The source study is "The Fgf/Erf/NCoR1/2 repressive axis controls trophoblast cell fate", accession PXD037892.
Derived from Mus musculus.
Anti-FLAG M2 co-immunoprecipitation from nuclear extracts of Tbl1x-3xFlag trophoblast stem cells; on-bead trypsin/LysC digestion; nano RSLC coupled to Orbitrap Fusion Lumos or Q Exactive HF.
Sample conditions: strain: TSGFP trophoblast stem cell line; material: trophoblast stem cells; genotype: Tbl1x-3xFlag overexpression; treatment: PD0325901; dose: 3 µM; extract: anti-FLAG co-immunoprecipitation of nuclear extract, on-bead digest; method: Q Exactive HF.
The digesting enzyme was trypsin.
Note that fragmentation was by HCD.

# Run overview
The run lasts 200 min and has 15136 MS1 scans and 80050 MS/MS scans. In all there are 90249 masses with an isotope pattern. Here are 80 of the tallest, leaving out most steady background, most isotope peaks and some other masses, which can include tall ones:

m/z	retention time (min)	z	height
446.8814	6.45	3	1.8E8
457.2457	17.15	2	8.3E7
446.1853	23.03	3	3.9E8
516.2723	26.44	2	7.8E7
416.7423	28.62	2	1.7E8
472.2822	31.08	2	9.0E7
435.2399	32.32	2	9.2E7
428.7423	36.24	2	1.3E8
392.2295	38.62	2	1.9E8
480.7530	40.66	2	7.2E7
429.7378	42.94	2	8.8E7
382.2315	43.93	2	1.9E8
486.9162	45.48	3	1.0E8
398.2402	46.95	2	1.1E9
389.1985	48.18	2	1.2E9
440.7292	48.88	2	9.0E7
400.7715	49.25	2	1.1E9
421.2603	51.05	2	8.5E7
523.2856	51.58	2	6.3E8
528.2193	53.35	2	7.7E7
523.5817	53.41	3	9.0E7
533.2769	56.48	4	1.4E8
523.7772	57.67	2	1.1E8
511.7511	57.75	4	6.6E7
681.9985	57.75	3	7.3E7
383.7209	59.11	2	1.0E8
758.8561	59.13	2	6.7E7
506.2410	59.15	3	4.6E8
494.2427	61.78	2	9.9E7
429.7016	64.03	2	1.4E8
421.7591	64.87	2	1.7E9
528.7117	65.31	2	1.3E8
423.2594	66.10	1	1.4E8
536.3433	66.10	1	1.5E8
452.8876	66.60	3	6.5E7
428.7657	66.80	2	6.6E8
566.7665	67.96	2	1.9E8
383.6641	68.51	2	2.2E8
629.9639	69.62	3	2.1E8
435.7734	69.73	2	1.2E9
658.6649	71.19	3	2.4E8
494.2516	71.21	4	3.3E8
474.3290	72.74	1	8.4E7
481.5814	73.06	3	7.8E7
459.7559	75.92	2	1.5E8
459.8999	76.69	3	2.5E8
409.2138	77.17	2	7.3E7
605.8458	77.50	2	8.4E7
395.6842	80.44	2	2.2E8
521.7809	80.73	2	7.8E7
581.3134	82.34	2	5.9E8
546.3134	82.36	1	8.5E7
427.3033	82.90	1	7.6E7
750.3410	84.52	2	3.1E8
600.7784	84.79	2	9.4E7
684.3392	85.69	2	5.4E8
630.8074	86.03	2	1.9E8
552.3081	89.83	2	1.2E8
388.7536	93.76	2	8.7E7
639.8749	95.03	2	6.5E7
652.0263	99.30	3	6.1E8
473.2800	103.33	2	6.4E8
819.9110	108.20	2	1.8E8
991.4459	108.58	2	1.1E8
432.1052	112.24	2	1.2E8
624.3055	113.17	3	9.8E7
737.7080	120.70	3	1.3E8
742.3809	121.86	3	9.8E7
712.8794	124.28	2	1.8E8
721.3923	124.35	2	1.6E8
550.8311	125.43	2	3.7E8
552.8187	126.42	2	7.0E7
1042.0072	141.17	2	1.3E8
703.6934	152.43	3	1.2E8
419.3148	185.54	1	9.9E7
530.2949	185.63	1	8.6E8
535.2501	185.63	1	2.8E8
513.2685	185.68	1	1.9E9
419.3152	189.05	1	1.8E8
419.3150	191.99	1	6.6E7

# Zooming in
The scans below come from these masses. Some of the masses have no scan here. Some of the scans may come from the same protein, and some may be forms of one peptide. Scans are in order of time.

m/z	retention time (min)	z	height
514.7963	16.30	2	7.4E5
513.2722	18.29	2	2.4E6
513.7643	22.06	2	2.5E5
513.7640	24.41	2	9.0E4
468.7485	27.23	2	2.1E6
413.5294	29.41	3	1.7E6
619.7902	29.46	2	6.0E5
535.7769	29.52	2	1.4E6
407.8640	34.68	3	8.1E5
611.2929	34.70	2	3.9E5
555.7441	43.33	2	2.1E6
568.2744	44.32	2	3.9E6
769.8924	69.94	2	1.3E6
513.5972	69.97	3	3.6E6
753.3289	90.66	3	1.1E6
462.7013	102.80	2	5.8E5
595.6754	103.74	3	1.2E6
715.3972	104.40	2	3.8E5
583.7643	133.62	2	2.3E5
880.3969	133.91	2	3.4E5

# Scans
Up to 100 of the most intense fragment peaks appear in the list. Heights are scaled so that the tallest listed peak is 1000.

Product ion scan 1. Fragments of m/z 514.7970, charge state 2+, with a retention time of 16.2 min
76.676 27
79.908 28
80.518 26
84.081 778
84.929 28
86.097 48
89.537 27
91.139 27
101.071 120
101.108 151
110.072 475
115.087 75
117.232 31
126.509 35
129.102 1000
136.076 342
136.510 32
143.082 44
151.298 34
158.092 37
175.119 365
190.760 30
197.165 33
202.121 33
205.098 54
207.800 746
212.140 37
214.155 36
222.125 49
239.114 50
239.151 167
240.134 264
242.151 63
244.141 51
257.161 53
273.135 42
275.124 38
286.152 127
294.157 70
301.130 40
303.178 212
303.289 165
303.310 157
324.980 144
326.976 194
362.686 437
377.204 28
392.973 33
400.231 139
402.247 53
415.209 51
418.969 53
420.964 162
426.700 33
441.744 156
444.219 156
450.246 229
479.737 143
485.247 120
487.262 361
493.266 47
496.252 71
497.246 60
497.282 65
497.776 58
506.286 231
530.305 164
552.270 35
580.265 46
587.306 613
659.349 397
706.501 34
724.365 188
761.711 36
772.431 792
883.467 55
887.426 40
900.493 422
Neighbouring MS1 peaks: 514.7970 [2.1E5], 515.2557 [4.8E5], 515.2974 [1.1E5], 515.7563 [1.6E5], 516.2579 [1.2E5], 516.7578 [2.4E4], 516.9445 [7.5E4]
Assignments: 175.119 (y1) | 303.178 (y2) | 402.247 (y3) | 530.305 (y4) | 659.349 (y5) | 772.431 (y6) | 900.493 (y7) | 257.161 (b2) | 158.092 (y1-NH3) | 286.152 (y2-NH3) | 883.467 (y7-NH3) | 441.744 (y7-H2O++) | 239.151 (b2-H2O) | 240.134 (b2-NH3) | 101.108 (a1) | 506.286 (precursor-NH3++) | 84.081 (imm. K-NH3) | 86.097 (imm. L/I) | 101.071 (imm. Q)
Peptide: KQIEQVQR (confidence 99%)

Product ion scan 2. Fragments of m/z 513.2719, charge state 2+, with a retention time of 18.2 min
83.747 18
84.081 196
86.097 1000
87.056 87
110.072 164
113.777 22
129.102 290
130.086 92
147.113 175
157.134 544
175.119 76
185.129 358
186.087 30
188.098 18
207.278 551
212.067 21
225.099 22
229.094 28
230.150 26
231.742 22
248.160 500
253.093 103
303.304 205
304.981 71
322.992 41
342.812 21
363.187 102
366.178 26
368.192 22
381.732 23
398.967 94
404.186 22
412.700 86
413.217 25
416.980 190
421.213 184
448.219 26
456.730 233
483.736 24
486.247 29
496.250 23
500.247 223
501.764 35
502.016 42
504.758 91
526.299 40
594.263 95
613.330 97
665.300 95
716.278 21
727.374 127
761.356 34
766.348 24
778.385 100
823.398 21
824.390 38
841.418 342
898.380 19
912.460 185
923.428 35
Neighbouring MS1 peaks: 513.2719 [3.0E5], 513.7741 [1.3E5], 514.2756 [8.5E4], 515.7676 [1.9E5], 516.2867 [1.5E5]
Assignments: 147.113 (y1) | 248.160 (y2) | 363.187 (y3) | 500.247 (y4) | 613.330 (y5) | 727.374 (y6) | 841.418 (y7) | 421.213 (y7++) | 912.460 (y8) | 456.730 (y8++) | 185.129 (b2) | 413.217 (b4) | 526.299 (b5) | 778.385 (b7) | 129.102 (y1-H2O) | 130.086 (y1-NH3) | 230.150 (y2-H2O) | 824.390 (y7-NH3) | 412.700 (y7-NH3++) | 448.219 (y8-NH3++) | 761.356 (b7-NH3) | 157.134 (a2) | 504.758 (precursor-NH3++) | 186.087 (int AN) | 225.099 (int HD-CO) | 229.094 (int NN) | 253.093 (int HD) | 366.178 (int LHD) | 84.081 (imm. K-NH3) | 86.097 (imm. L/I) | 87.056 (imm. N) | 110.072 (imm. H)
Peptide: LANNLHDTK (confidence 99%)

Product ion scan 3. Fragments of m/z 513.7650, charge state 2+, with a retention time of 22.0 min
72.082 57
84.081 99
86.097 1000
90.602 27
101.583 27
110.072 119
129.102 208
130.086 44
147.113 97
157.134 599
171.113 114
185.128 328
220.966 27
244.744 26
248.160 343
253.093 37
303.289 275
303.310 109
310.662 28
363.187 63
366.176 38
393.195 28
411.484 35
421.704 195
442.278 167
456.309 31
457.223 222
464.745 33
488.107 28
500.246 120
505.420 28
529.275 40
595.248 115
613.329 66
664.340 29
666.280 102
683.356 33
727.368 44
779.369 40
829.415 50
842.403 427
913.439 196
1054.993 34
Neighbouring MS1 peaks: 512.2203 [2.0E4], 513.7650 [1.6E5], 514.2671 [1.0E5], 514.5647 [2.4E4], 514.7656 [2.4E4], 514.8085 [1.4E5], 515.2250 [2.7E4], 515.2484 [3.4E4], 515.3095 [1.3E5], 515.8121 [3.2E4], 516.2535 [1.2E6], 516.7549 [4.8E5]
Relative to scan 2, the neutral mass is about 0.99 Da heavier. Shared peaks include that scan's b2, y1, y2, y3, y4, y5 and y6. Moved by the same mass, divided by the ion's charge: that scan's b7 to 779.369, y7 to 842.403, y7++ to 421.704, y8 to 913.439, y8++ to 457.223.
Assignments: 147.113 (y1) | 248.160 (y2) | 363.187 (y3) | 500.246 (y4) | 613.329 (y5) | 727.368 (y6) | 842.403 (y7) | 421.704 (y7++) | 913.439 (y8) | 457.223 (y8++) | 185.128 (b2) | 664.340 (b6) | 779.369 (b7) | 129.102 (y1-H2O) | 130.086 (y1-NH3) | 157.134 (a2) | 253.093 (int HD) | 366.176 (int LHD) | 84.081 (imm. K-NH3) | 86.097 (imm. L/I) | 110.072 (imm. H)
Peptide: LAN(+0.98)NLHDTK (confidence 95%)

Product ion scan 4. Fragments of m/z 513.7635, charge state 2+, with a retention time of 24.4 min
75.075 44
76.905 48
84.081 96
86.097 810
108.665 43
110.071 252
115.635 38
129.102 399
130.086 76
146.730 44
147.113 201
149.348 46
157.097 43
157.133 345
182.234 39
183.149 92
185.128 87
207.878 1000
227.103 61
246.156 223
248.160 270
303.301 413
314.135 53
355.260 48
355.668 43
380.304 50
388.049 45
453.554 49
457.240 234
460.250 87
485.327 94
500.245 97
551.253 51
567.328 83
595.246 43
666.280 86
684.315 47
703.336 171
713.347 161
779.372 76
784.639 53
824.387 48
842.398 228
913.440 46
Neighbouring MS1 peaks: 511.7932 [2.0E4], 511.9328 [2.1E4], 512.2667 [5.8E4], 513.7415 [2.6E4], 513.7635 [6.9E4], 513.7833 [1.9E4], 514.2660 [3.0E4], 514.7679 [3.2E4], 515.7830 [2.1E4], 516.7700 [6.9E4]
The same precursor as scan 3, but 2 min later. The peaks in common include scan 3's b2, b7, y1, y2, y4, y7 and y8.
Assignments: 147.113 (y1) | 248.160 (y2) | 500.245 (y4) | 842.398 (y7) | 913.440 (y8) | 185.128 (b2) | 779.372 (b7) | 129.102 (y1-H2O) | 130.086 (y1-NH3) | 824.387 (y7-H2O) | 157.133 (a2) | 84.081 (imm. K-NH3) | 86.097 (imm. L/I) | 110.071 (imm. H)
Peptide: LAN(+0.98)NLHDTK (confidence 60%); alternatively LANN(+0.98)LHDTK (confidence 40%)
Localization is not certain.

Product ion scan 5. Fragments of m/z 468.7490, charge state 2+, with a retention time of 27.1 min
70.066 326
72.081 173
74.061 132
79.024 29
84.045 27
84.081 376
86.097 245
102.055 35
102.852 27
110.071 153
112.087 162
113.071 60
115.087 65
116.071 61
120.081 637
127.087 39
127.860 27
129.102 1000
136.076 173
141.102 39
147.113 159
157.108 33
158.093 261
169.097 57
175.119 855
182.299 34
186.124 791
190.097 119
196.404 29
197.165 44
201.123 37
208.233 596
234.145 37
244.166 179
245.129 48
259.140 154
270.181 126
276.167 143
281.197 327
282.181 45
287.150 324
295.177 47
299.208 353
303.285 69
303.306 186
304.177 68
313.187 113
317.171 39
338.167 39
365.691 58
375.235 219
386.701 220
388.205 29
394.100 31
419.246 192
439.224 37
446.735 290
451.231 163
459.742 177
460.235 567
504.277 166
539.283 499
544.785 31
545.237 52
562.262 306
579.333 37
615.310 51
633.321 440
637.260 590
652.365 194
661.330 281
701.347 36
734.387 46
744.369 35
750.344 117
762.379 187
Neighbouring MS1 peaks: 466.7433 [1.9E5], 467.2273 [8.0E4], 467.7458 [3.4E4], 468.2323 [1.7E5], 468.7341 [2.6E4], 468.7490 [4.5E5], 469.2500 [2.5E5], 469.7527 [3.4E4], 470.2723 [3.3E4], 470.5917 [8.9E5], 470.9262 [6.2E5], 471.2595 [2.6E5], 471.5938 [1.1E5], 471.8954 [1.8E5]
Assignments: 175.119 (y1) | 276.167 (y2) | 375.235 (y3) | 504.277 (y4) | 633.321 (y5) | 304.177 (b2) | 562.262 (b4) | 661.330 (b5) | 762.379 (b6) | 157.108 (y1-H2O) | 158.093 (y1-NH3) | 259.140 (y2-NH3) | 615.310 (y5-H2O) | 386.701 (y6-NH3++) | 287.150 (b2-NH3) | 545.237 (b4-NH3) | 744.369 (b6-H2O) | 734.387 (a6) | 459.742 (precursor-H2O++) | 460.235 (precursor-NH3++) | 72.081 (imm. V) | 74.061 (imm. T) | 84.045 (imm. E-H2O) | 102.055 (imm. E) | 112.087 (imm. R-NH3) | 120.081 (imm. F)
Peptide: FREEVTR (confidence 99%)

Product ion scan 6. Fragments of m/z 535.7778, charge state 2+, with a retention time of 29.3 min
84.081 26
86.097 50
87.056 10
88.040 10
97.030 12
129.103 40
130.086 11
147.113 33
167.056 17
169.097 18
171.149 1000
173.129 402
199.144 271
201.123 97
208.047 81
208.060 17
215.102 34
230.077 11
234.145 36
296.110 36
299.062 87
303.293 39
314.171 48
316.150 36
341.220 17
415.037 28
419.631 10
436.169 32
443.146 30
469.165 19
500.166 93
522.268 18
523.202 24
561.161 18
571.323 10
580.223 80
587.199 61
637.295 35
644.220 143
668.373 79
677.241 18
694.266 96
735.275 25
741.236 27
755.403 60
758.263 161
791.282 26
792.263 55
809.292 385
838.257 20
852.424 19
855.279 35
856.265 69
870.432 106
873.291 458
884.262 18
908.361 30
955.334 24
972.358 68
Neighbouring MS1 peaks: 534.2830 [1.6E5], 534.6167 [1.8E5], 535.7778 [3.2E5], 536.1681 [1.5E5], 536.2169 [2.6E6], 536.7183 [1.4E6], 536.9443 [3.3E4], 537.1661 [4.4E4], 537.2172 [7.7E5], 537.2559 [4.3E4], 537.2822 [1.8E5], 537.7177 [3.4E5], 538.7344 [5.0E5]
Assignments: 147.113 (y1) | 234.145 (y2) | 571.323 (y5) | 668.373 (y6) | 755.403 (y7) | 870.432 (y8) | 201.123 (b2) | 316.150 (b3) | 129.103 (y1-H2O) | 130.086 (y1-NH3) | 852.424 (y8-H2O) | 173.129 (a2) | 84.081 (imm. K-NH3) | 86.097 (imm. L/I) | 88.040 (imm. D)
Peptide: SLDSPSHISK (confidence 99%)

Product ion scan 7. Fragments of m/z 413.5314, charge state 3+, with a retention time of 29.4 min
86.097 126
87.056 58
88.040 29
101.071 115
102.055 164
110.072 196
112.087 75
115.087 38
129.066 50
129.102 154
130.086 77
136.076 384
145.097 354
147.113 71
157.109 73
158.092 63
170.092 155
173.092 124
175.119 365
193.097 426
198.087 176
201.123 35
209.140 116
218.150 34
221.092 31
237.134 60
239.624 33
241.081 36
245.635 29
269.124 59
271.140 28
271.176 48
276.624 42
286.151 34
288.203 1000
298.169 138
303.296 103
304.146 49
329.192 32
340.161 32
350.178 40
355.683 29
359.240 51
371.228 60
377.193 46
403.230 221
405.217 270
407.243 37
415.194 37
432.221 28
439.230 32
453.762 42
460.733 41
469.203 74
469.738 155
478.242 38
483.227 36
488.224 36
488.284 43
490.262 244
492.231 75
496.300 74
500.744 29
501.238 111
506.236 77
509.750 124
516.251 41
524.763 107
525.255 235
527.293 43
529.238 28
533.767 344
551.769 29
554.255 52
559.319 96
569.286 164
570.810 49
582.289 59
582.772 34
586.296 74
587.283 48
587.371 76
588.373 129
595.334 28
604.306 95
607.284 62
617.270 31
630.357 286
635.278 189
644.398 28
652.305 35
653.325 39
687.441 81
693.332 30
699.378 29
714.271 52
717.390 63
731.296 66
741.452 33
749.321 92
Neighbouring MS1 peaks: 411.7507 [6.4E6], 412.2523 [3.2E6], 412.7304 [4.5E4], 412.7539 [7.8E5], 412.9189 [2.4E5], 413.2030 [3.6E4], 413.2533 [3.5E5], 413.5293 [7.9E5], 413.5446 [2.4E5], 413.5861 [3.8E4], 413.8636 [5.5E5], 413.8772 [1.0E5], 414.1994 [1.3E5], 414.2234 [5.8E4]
Assignments: 175.119 (y1) | 288.203 (y2) | 403.230 (y3) | 490.262 (y4) | 245.635 (y4++) | 604.306 (y5) | 509.750 (y8++) | 221.092 (b2) | 377.193 (b3) | 506.236 (b4) | 635.278 (b5) | 749.321 (b6) | 157.109 (y1-H2O) | 158.092 (y1-NH3) | 271.176 (y2-NH3) | 586.296 (y5-H2O) | 587.283 (y5-NH3) | 500.744 (y8-H2O++) | 501.238 (y8-NH3++) | 582.772 (y9-NH3++) | 488.224 (b4-H2O) | 617.270 (b5-H2O) | 193.097 (a2) | 478.242 (a4) | 607.284 (a5) | 415.194 (int REE) | 529.238 (int REEN) | 86.097 (imm. L/I) | 87.056 (imm. N) | 88.040 (imm. D) | 102.055 (imm. E) | 112.087 (imm. R-NH3) | 136.076 (imm. Y)
Peptide: GYREENSDLR (confidence 99%)

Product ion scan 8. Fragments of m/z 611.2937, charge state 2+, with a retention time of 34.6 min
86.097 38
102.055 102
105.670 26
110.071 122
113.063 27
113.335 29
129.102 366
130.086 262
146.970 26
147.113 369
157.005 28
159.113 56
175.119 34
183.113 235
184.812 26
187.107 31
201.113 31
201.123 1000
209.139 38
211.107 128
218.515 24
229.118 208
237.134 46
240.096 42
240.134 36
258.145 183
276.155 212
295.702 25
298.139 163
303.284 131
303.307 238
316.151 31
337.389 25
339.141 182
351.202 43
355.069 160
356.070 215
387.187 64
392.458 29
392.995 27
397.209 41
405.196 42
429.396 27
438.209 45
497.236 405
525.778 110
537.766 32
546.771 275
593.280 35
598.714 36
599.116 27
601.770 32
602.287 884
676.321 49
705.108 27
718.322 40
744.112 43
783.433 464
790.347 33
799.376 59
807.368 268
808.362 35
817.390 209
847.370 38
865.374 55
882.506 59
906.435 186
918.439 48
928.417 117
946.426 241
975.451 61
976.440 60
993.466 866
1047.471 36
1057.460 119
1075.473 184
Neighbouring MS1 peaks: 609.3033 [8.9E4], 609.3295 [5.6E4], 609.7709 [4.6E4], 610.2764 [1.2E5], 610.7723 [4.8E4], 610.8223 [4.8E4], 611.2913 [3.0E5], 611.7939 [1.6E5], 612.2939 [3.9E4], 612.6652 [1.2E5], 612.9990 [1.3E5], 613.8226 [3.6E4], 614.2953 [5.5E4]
Assignments: 147.113 (y1) | 276.155 (y2) | 405.196 (y3) | 676.321 (y5) | 807.368 (y6) | 906.435 (y7) | 993.466 (y8) | 497.236 (y8++) | 546.771 (y9++) | 229.118 (b2) | 316.151 (b3) | 817.390 (b7) | 946.426 (b8) | 1075.473 (b9) | 129.102 (y1-H2O) | 130.086 (y1-NH3) | 258.145 (y2-H2O) | 387.187 (y3-H2O) | 790.347 (y6-NH3) | 975.451 (y8-H2O) | 976.440 (y8-NH3) | 537.766 (y9-H2O++) | 211.107 (b2-H2O) | 298.139 (b3-H2O) | 397.209 (b4-H2O) | 799.376 (b7-H2O) | 928.417 (b8-H2O) | 1057.460 (b9-H2O) | 102.055 (a1) | 201.123 (a2) | 918.439 (a8) | 1047.471 (a9) | 602.287 (precursor-H2O++) | 159.113 (int VS-CO) | 187.107 (int VS)
Peptide: EVSVMRDEEK (confidence 99%)

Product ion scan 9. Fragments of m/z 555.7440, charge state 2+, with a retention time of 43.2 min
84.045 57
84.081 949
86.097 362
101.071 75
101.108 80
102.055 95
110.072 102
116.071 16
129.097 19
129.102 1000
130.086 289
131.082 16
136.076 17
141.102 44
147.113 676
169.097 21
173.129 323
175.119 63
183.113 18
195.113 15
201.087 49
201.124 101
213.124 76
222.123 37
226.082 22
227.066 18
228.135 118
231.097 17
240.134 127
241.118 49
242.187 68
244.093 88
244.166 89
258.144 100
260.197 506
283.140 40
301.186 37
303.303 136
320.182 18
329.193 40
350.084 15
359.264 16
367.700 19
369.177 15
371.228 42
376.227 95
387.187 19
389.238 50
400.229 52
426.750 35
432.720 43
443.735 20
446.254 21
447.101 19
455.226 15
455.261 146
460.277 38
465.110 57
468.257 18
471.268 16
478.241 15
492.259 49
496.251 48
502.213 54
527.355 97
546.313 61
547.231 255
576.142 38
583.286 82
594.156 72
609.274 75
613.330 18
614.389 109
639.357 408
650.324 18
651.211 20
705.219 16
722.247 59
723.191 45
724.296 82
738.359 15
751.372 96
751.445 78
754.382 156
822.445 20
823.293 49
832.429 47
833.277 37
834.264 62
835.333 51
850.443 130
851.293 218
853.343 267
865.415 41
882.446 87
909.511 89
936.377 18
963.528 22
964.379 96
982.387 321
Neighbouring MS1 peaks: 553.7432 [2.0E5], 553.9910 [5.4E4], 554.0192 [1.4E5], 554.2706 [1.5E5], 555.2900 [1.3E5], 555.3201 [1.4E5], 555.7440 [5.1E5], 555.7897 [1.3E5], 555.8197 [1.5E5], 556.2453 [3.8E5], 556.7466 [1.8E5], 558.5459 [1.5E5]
Assignments: 147.113 (y1) | 260.197 (y2) | 389.238 (y3) | 460.277 (y4) | 609.274 (y5) | 724.296 (y6) | 853.343 (y7) | 982.387 (y8) | 258.144 (b2) | 387.187 (b3) | 502.213 (b4) | 651.211 (b5) | 722.247 (b6) | 851.293 (b7) | 964.379 (b8) | 129.102 (y1-H2O) | 130.086 (y1-NH3) | 242.187 (y2-H2O) | 371.228 (y3-H2O) | 835.333 (y7-H2O) | 240.134 (b2-H2O) | 241.118 (b2-NH3) | 369.177 (b3-H2O) | 705.219 (b6-NH3) | 833.277 (b7-H2O) | 834.264 (b7-NH3) | 101.108 (a1) | 823.293 (a7) | 936.377 (a8) | 547.231 (precursor-NH3++) | 350.084 (int C(+45.99)AE) | 465.110 (int EDC(+45.99)A) | 84.045 (imm. E-H2O) | 84.081 (imm. K-NH3) | 86.097 (imm. L/I) | 102.055 (imm. E)
Peptide: KEEDC(+45.99)AELK (confidence 99%)
Apparently also in the isolation window: SLGTHSPAVLK (2+, m/z 555.32): 201.124 (b2) | 359.264 (y3) | 496.251 (b5) | 527.355 (y5) | 583.286 (b6) | 614.389 (y6) | 751.372 (b8) | 751.445 (y7) | 850.443 (b9) | 909.511 (y9) | 963.528 (b10)

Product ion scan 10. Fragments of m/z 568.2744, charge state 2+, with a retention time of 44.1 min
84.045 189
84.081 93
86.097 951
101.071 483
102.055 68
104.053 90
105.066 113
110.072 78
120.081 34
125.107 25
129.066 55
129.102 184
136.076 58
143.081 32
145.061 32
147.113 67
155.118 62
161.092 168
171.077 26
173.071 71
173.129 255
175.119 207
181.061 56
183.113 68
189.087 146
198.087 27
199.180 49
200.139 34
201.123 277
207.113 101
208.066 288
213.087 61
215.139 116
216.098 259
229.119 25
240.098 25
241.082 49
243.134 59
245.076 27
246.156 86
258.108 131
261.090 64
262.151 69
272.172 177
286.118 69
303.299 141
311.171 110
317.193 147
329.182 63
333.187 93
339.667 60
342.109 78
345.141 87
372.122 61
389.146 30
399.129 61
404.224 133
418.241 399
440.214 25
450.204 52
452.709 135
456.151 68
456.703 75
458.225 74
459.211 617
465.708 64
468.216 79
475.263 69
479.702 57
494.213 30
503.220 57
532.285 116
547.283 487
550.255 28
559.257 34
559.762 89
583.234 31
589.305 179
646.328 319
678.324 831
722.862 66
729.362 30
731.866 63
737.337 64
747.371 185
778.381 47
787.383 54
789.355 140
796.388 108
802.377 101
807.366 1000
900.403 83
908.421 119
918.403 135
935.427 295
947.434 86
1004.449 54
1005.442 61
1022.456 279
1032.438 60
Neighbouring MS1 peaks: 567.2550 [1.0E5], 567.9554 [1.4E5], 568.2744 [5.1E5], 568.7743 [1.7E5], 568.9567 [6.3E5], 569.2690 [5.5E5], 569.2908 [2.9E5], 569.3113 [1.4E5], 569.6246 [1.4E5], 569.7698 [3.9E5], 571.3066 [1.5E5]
Assignments: 175.119 (y1) | 246.156 (y2) | 317.193 (y3) | 418.241 (y4) | 547.283 (y5) | 678.324 (y6) | 339.667 (y6++) | 807.366 (y7) | 935.427 (y8) | 468.216 (y8++) | 1022.456 (y9) | 201.123 (b2) | 329.182 (b3) | 458.225 (b4) | 789.355 (y7-H2O) | 918.403 (y8-NH3) | 459.211 (y8-H2O++) | 1004.449 (y9-H2O) | 503.220 (y9-NH3++) | 183.113 (b2-H2O) | 311.171 (b3-H2O) | 440.214 (b4-H2O) | 173.129 (a2) | 559.762 (precursor-NH3++) | 143.081 (int AA) | 198.087 (int SQ-H2O) | 216.098 (int SQ) | 240.098 (int QE-H2O) | 258.108 (int QE) | 261.090 (int EM) | 345.141 (int SQE) | 389.146 (int QEM) | 84.045 (imm. E-H2O) | 86.097 (imm. L/I) | 101.071 (imm. Q) | 102.055 (imm. E) | 104.053 (imm. M)
Peptide: LSQEMETAAR (confidence 99%)

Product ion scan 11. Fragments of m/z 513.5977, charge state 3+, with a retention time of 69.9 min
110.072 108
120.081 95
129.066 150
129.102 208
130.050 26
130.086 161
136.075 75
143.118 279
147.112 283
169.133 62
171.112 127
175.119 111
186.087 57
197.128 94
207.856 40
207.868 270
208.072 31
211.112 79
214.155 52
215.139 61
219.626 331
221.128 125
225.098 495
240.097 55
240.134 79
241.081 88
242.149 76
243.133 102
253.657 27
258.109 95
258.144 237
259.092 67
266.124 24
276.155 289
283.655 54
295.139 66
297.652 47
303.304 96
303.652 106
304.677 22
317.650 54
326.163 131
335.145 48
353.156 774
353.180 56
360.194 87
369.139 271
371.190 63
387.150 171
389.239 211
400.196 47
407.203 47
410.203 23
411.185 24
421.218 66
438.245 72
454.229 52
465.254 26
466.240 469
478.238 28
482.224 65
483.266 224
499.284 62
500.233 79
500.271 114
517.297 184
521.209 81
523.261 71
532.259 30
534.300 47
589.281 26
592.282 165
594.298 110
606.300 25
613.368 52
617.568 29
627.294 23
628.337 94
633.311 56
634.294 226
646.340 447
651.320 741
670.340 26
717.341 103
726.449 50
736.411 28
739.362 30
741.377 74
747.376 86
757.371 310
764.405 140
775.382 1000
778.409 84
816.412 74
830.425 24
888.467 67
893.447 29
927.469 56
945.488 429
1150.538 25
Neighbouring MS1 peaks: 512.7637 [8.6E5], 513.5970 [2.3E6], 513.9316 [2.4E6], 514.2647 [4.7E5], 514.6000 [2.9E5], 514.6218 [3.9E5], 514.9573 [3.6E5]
Assignments: 147.112 (y1) | 276.155 (y2) | 389.239 (y3) | 517.297 (y4) | 646.340 (y5) | 775.382 (y6) | 888.467 (y7) | 945.488 (y8) | 225.098 (b2) | 353.156 (b3) | 466.240 (b4) | 594.298 (b5) | 297.652 (b5++) | 651.320 (b6) | 326.163 (b6++) | 764.405 (b7) | 893.447 (b8) | 1150.538 (b10) | 129.102 (y1-H2O) | 130.086 (y1-NH3) | 258.144 (y2-H2O) | 499.284 (y4-H2O) | 500.271 (y4-NH3) | 757.371 (y6-H2O) | 927.469 (y8-H2O) | 335.145 (b3-H2O) | 633.311 (b6-H2O) | 634.294 (b6-NH3) | 317.650 (b6-NH3++) | 747.376 (b7-NH3) | 438.245 (a4) | 736.411 (a7) | 143.118 (int GL-CO) | 171.112 (int GL) | 186.087 (int QG) | 214.155 (int QI-CO) | 215.139 (int LE-CO) | 240.097 (int EQ-H2O) | 241.081 (int EE-H2O) | 242.149 (int QI) | 243.133 (int LE) | 258.109 (int EQ) | 259.092 (int EE) | 266.124 (int HQ) | 353.180 (int EQI-H2O) | 369.139 (int EEQ-H2O) | 371.190 (int EQI) | 387.150 (int EEQ) | 500.233 (int LEEQ) | 110.072 (imm. H)
Peptide: SHQIQGLEEQIEK (confidence 99%)

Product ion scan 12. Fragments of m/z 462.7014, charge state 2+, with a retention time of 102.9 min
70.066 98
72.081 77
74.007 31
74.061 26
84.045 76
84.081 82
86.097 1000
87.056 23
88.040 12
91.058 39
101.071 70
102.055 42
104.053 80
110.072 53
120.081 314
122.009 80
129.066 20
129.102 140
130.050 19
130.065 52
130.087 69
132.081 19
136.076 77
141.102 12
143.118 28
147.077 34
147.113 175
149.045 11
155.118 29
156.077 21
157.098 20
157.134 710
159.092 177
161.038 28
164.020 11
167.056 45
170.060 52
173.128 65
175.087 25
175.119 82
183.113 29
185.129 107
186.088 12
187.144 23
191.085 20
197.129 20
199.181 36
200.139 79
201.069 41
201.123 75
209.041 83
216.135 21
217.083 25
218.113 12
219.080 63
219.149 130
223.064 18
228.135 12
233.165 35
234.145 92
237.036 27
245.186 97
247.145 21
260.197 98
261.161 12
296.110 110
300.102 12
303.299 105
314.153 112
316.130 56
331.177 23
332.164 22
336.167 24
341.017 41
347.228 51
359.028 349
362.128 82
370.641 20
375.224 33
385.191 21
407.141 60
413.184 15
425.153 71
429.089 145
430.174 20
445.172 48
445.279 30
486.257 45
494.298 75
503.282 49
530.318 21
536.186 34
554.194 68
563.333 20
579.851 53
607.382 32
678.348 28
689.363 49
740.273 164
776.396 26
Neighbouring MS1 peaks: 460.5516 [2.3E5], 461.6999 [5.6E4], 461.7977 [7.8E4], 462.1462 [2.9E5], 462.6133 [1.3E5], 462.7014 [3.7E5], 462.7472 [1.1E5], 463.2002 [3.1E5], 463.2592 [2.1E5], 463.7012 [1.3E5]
Assignments: 147.113 (y1) | 296.110 (y2) | 425.153 (y3) | 554.194 (y4) | 740.273 (y5) | 370.641 (y5++) | 185.129 (b2) | 129.102 (y1-H2O) | 130.087 (y1-NH3) | 407.141 (y3-H2O) | 536.186 (y4-H2O) | 362.128 (y5-NH3++) | 157.134 (a2) | 445.172 (int WEE) | 84.045 (imm. E-H2O) | 84.081 (imm. K-NH3) | 86.097 (imm. L/I) | 102.055 (imm. E) | 159.092 (imm. W)
Peptide: AIWEEC(+45.99)K (confidence 98%)

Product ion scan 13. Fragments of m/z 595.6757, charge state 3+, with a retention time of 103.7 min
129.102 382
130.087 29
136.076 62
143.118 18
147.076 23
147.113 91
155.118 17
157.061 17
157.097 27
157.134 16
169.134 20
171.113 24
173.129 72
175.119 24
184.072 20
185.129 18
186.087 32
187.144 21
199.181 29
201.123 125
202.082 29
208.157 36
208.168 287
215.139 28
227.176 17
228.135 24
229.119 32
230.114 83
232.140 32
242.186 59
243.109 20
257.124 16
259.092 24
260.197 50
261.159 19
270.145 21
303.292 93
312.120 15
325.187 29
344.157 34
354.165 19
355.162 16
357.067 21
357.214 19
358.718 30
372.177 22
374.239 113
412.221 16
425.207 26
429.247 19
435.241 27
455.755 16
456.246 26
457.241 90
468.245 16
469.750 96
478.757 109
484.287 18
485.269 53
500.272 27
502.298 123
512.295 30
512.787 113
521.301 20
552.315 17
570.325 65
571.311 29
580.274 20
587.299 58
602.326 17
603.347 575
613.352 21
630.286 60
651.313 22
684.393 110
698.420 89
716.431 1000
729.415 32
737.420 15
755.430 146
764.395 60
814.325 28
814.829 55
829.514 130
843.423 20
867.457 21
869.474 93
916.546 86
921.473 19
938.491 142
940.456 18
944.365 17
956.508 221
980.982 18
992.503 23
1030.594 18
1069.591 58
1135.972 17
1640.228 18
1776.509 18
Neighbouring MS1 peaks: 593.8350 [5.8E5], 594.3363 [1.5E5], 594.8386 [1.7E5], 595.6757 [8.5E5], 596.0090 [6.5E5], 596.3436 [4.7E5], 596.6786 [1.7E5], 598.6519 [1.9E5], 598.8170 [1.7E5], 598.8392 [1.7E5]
Assignments: 147.113 (y1) | 260.197 (y2) | 374.239 (y3) | 502.298 (y4) | 603.347 (y5) | 716.431 (y6) | 358.718 (y6++) | 829.514 (y7) | 916.546 (y8) | 1030.594 (y9) | 242.186 (b2) | 500.272 (b4) | 613.352 (b5) | 684.393 (b6) | 755.430 (b7) | 869.474 (b8) | 435.241 (b8++) | 956.508 (b9) | 478.757 (b9++) | 1069.591 (b10) | 129.102 (y1-H2O) | 130.087 (y1-NH3) | 357.214 (y3-NH3) | 484.287 (y4-H2O) | 485.269 (y4-NH3) | 698.420 (y6-H2O) | 737.420 (b7-H2O) | 938.491 (b9-H2O) | 469.750 (b9-H2O++) | 157.134 (int LA-CO) | 173.129 (int SI-CO) | 184.072 (int NS-H2O) | 185.129 (int LA) | 186.087 (int AN) | 187.144 (int LT-CO) | 199.181 (int IL-CO) | 201.123 (int SI) | 202.082 (int NS) | 215.139 (int LT) | 227.176 (int IL) | 228.135 (int NL) | 230.114 (int TQ) | 243.109 (int QN) | 257.124 (int AAN) | 259.092 (int EE) | 344.157 (int TQN) | 354.165 (int EEL-H2O) | 372.177 (int EEL) | 457.241 (int LTQN)
Peptide: LKEELAANSILTQNLK (confidence 99%)

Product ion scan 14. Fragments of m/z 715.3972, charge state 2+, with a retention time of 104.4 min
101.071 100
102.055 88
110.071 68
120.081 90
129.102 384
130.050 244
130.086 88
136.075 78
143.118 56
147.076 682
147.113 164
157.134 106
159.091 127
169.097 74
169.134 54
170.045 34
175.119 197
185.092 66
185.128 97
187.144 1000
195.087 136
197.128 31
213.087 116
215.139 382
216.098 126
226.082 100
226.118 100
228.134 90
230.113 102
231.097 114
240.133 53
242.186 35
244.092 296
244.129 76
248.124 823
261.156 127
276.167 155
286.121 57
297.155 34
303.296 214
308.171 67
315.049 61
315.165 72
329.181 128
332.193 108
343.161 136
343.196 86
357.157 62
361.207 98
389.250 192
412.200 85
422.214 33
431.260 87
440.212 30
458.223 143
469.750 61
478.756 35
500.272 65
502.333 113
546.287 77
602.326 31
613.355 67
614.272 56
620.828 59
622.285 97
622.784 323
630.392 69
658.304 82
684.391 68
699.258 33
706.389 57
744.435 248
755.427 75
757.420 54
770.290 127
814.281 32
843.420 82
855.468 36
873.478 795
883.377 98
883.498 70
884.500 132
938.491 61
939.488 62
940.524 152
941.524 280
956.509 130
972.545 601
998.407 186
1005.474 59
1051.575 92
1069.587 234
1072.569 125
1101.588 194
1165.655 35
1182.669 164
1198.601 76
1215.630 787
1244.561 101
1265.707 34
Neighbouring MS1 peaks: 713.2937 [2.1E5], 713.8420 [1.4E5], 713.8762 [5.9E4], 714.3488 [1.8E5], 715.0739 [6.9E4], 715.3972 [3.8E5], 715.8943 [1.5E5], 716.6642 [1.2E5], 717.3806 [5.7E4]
Relative to scan 13, the neutral mass is about 355.23 Da lighter. Recurring here: that scan's b2, b4, b5, b6, b7, b9, b9++ and b10. Moved by the same mass: scan 13's y4 to 147.076 (y1 here), y5 to 248.124 (y2 here), y6 to 361.207 (y3 here).
Assignments: 147.076 (y1) | 248.124 (y2) | 361.207 (y3) | 242.186 (b2) | 500.272 (b4) | 613.355 (b5) | 684.391 (b6) | 755.427 (b7) | 956.509 (b9) | 478.756 (b9++) | 1069.587 (b10) | 1182.669 (b11) | 130.050 (y1-NH3) | 230.113 (y2-H2O) | 231.097 (y2-NH3) | 343.196 (y3-H2O) | 938.491 (b9-H2O) | 469.750 (b9-H2O++) | 1051.575 (b10-H2O) | 1165.655 (b11-NH3) | 1265.707 (b12-H2O) | 706.389 (precursor-H2O++) | 297.155 (int NSI-H2O) | 315.165 (int NSI) | 101.071 (imm. Q) | 102.055 (imm. E) | 939.488 (b9-H2O 13C)
Peptide: LKEELAANSILTQ (confidence 99%)

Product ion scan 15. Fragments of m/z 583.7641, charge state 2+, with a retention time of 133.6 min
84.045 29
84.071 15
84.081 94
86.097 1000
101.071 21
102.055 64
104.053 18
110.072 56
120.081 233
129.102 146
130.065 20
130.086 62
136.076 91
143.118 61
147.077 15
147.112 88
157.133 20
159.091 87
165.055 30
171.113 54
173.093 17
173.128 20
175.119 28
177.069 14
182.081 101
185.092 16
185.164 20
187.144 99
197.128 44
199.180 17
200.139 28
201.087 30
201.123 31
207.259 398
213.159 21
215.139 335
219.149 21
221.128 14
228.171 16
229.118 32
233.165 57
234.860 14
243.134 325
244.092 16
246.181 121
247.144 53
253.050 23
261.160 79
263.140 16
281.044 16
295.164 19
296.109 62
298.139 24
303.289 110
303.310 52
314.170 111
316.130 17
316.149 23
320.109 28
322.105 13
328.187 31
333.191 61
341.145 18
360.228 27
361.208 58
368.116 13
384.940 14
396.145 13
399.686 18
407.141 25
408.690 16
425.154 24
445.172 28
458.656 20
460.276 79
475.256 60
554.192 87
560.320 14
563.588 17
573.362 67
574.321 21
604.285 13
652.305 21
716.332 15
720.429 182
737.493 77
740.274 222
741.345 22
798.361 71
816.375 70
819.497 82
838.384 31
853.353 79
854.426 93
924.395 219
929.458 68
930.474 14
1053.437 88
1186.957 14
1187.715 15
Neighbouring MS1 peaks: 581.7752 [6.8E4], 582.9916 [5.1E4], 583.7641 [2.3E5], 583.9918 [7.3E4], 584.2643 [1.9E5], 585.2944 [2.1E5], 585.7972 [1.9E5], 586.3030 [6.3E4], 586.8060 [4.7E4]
Against scan 12, this peptide measures about 242.13 Da heavier. The peaks in common include that scan's y1, y2, y3, y4 and y5.
Assignments: 147.112 (y1) | 296.109 (y2) | 425.154 (y3) | 554.192 (y4) | 740.274 (y5) | 853.353 (y6) | 924.395 (y7) | 1053.437 (y8) | 243.134 (b2) | 314.170 (b3) | 129.102 (y1-H2O) | 130.086 (y1-NH3) | 407.141 (y3-H2O) | 215.139 (a2) | 173.093 (int EA-CO) | 201.087 (int EA) | 316.130 (int WE) | 445.172 (int WEE) | 84.045 (imm. E-H2O) | 84.081 (imm. K-NH3) | 86.097 (imm. L/I) | 102.055 (imm. E) | 159.091 (imm. W)
Peptide: IEAIWEEC(+45.99)K (confidence 99%)

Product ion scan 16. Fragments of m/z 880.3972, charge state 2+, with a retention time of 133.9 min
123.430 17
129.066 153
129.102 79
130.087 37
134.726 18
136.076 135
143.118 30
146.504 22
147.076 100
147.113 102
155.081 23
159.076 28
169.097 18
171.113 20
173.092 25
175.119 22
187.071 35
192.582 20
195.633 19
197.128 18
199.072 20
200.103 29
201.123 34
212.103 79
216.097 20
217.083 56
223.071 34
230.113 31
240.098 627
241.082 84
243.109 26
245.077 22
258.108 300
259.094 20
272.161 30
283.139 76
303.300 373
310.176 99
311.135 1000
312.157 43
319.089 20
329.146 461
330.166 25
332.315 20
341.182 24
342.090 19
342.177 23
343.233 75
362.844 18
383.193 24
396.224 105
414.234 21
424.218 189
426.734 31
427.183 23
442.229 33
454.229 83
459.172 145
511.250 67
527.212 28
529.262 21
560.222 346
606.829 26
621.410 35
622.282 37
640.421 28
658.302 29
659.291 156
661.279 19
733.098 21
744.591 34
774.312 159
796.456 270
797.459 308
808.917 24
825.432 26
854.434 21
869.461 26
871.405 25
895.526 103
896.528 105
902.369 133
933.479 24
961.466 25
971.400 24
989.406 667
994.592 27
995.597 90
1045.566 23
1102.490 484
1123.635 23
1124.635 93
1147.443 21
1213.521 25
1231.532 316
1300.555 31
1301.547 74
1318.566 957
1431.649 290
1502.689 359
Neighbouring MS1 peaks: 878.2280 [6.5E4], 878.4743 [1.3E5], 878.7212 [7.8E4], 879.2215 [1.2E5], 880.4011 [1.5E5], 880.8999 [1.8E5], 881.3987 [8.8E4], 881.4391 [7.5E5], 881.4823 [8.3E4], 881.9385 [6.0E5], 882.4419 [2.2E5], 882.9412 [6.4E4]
Assignments: 147.113 (y1) | 310.176 (y2) | 459.172 (y3) | 560.222 (y4) | 659.291 (y5) | 774.312 (y6) | 902.369 (y7) | 989.406 (y8) | 1102.490 (y9) | 1231.532 (y10) | 1318.566 (y11) | 1431.649 (y12) | 1502.689 (y13) | 258.108 (b2) | 329.146 (b3) | 442.229 (b4) | 529.262 (b5) | 658.302 (b6) | 129.102 (y1-H2O) | 130.087 (y1-NH3) | 971.400 (y8-H2O) | 1213.521 (y10-H2O) | 1300.555 (y11-H2O) | 1301.547 (y11-NH3) | 240.098 (b2-H2O) | 241.082 (b2-NH3) | 311.135 (b3-H2O) | 424.218 (b4-H2O) | 511.250 (b5-H2O) | 230.113 (a2) | 414.234 (a4) | 199.072 (int SE-H2O) | 200.103 (int QA) | 201.123 (int LS) | 216.097 (int SQ) | 217.083 (int SE) | 272.161 (int ALS) | 312.157 (int LSE-H2O) | 330.166 (int LSE) | 136.076 (imm. Y)
Peptide: EQALSELSQDVTC(+45.99)YK (confidence 99%)
Apparently also in the isolation window: ADEDGFEVVPIQDPVK (2+, m/z 879.43): 187.071 (b2) | 343.233 (y3) | 796.456 (y7) | 895.526 (y8) | 994.592 (y9) | 1123.635 (y10)

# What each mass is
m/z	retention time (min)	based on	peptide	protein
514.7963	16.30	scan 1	KQIEQVQR	Kif20b
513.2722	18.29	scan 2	LANNLHDTK	Kif20b
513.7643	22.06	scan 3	LAN(+0.98)NLHDTK	Kif20b
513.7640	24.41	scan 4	LAN(+0.98)NLHDTK (site uncertain)	Kif20b
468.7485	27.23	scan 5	FREEVTR	Kif20b
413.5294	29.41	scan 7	GYREENSDLR	Kif20b
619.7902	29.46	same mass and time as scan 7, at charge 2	GYREENSDLR	Kif20b
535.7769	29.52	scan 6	SLDSPSHISK	Kif20b
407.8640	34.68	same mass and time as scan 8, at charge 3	EVSVMRDEEK	Kif20b
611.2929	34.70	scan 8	EVSVMRDEEK	Kif20b
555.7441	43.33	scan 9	KEEDC(+45.99)AELK	Kif20b
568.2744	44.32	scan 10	LSQEMETAAR	Kif20b
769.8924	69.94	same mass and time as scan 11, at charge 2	SHQIQGLEEQIEK	Kif20b
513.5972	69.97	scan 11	SHQIQGLEEQIEK	Kif20b
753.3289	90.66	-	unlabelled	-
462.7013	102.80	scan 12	AIWEEC(+45.99)K	Kif20b (or a close relative)
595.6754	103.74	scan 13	LKEELAANSILTQNLK	Kif20b
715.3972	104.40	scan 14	LKEELAANSILTQ	Kif20b
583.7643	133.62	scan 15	IEAIWEEC(+45.99)K	Kif20b
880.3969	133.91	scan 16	EQALSELSQDVTC(+45.99)YK	Kif20b

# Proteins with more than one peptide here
- Scans 1, 2, 3, 4, 5, 6, 7, 8, 9, 10, 11, 12, 13, 14, 15 and 16: 14 peptides of Kinesin-like protein KIF20B (Kif20b, Q80WE4). These scans cover residues 917-926, 947-956, 1009-1017, 1027-1039, 1046-1055, 1100-1114, 1178-1193, 1213-1228, 1234-1242 and 1250-1267 of its 1774 residues. 1 of the peptides could also come from a close relative.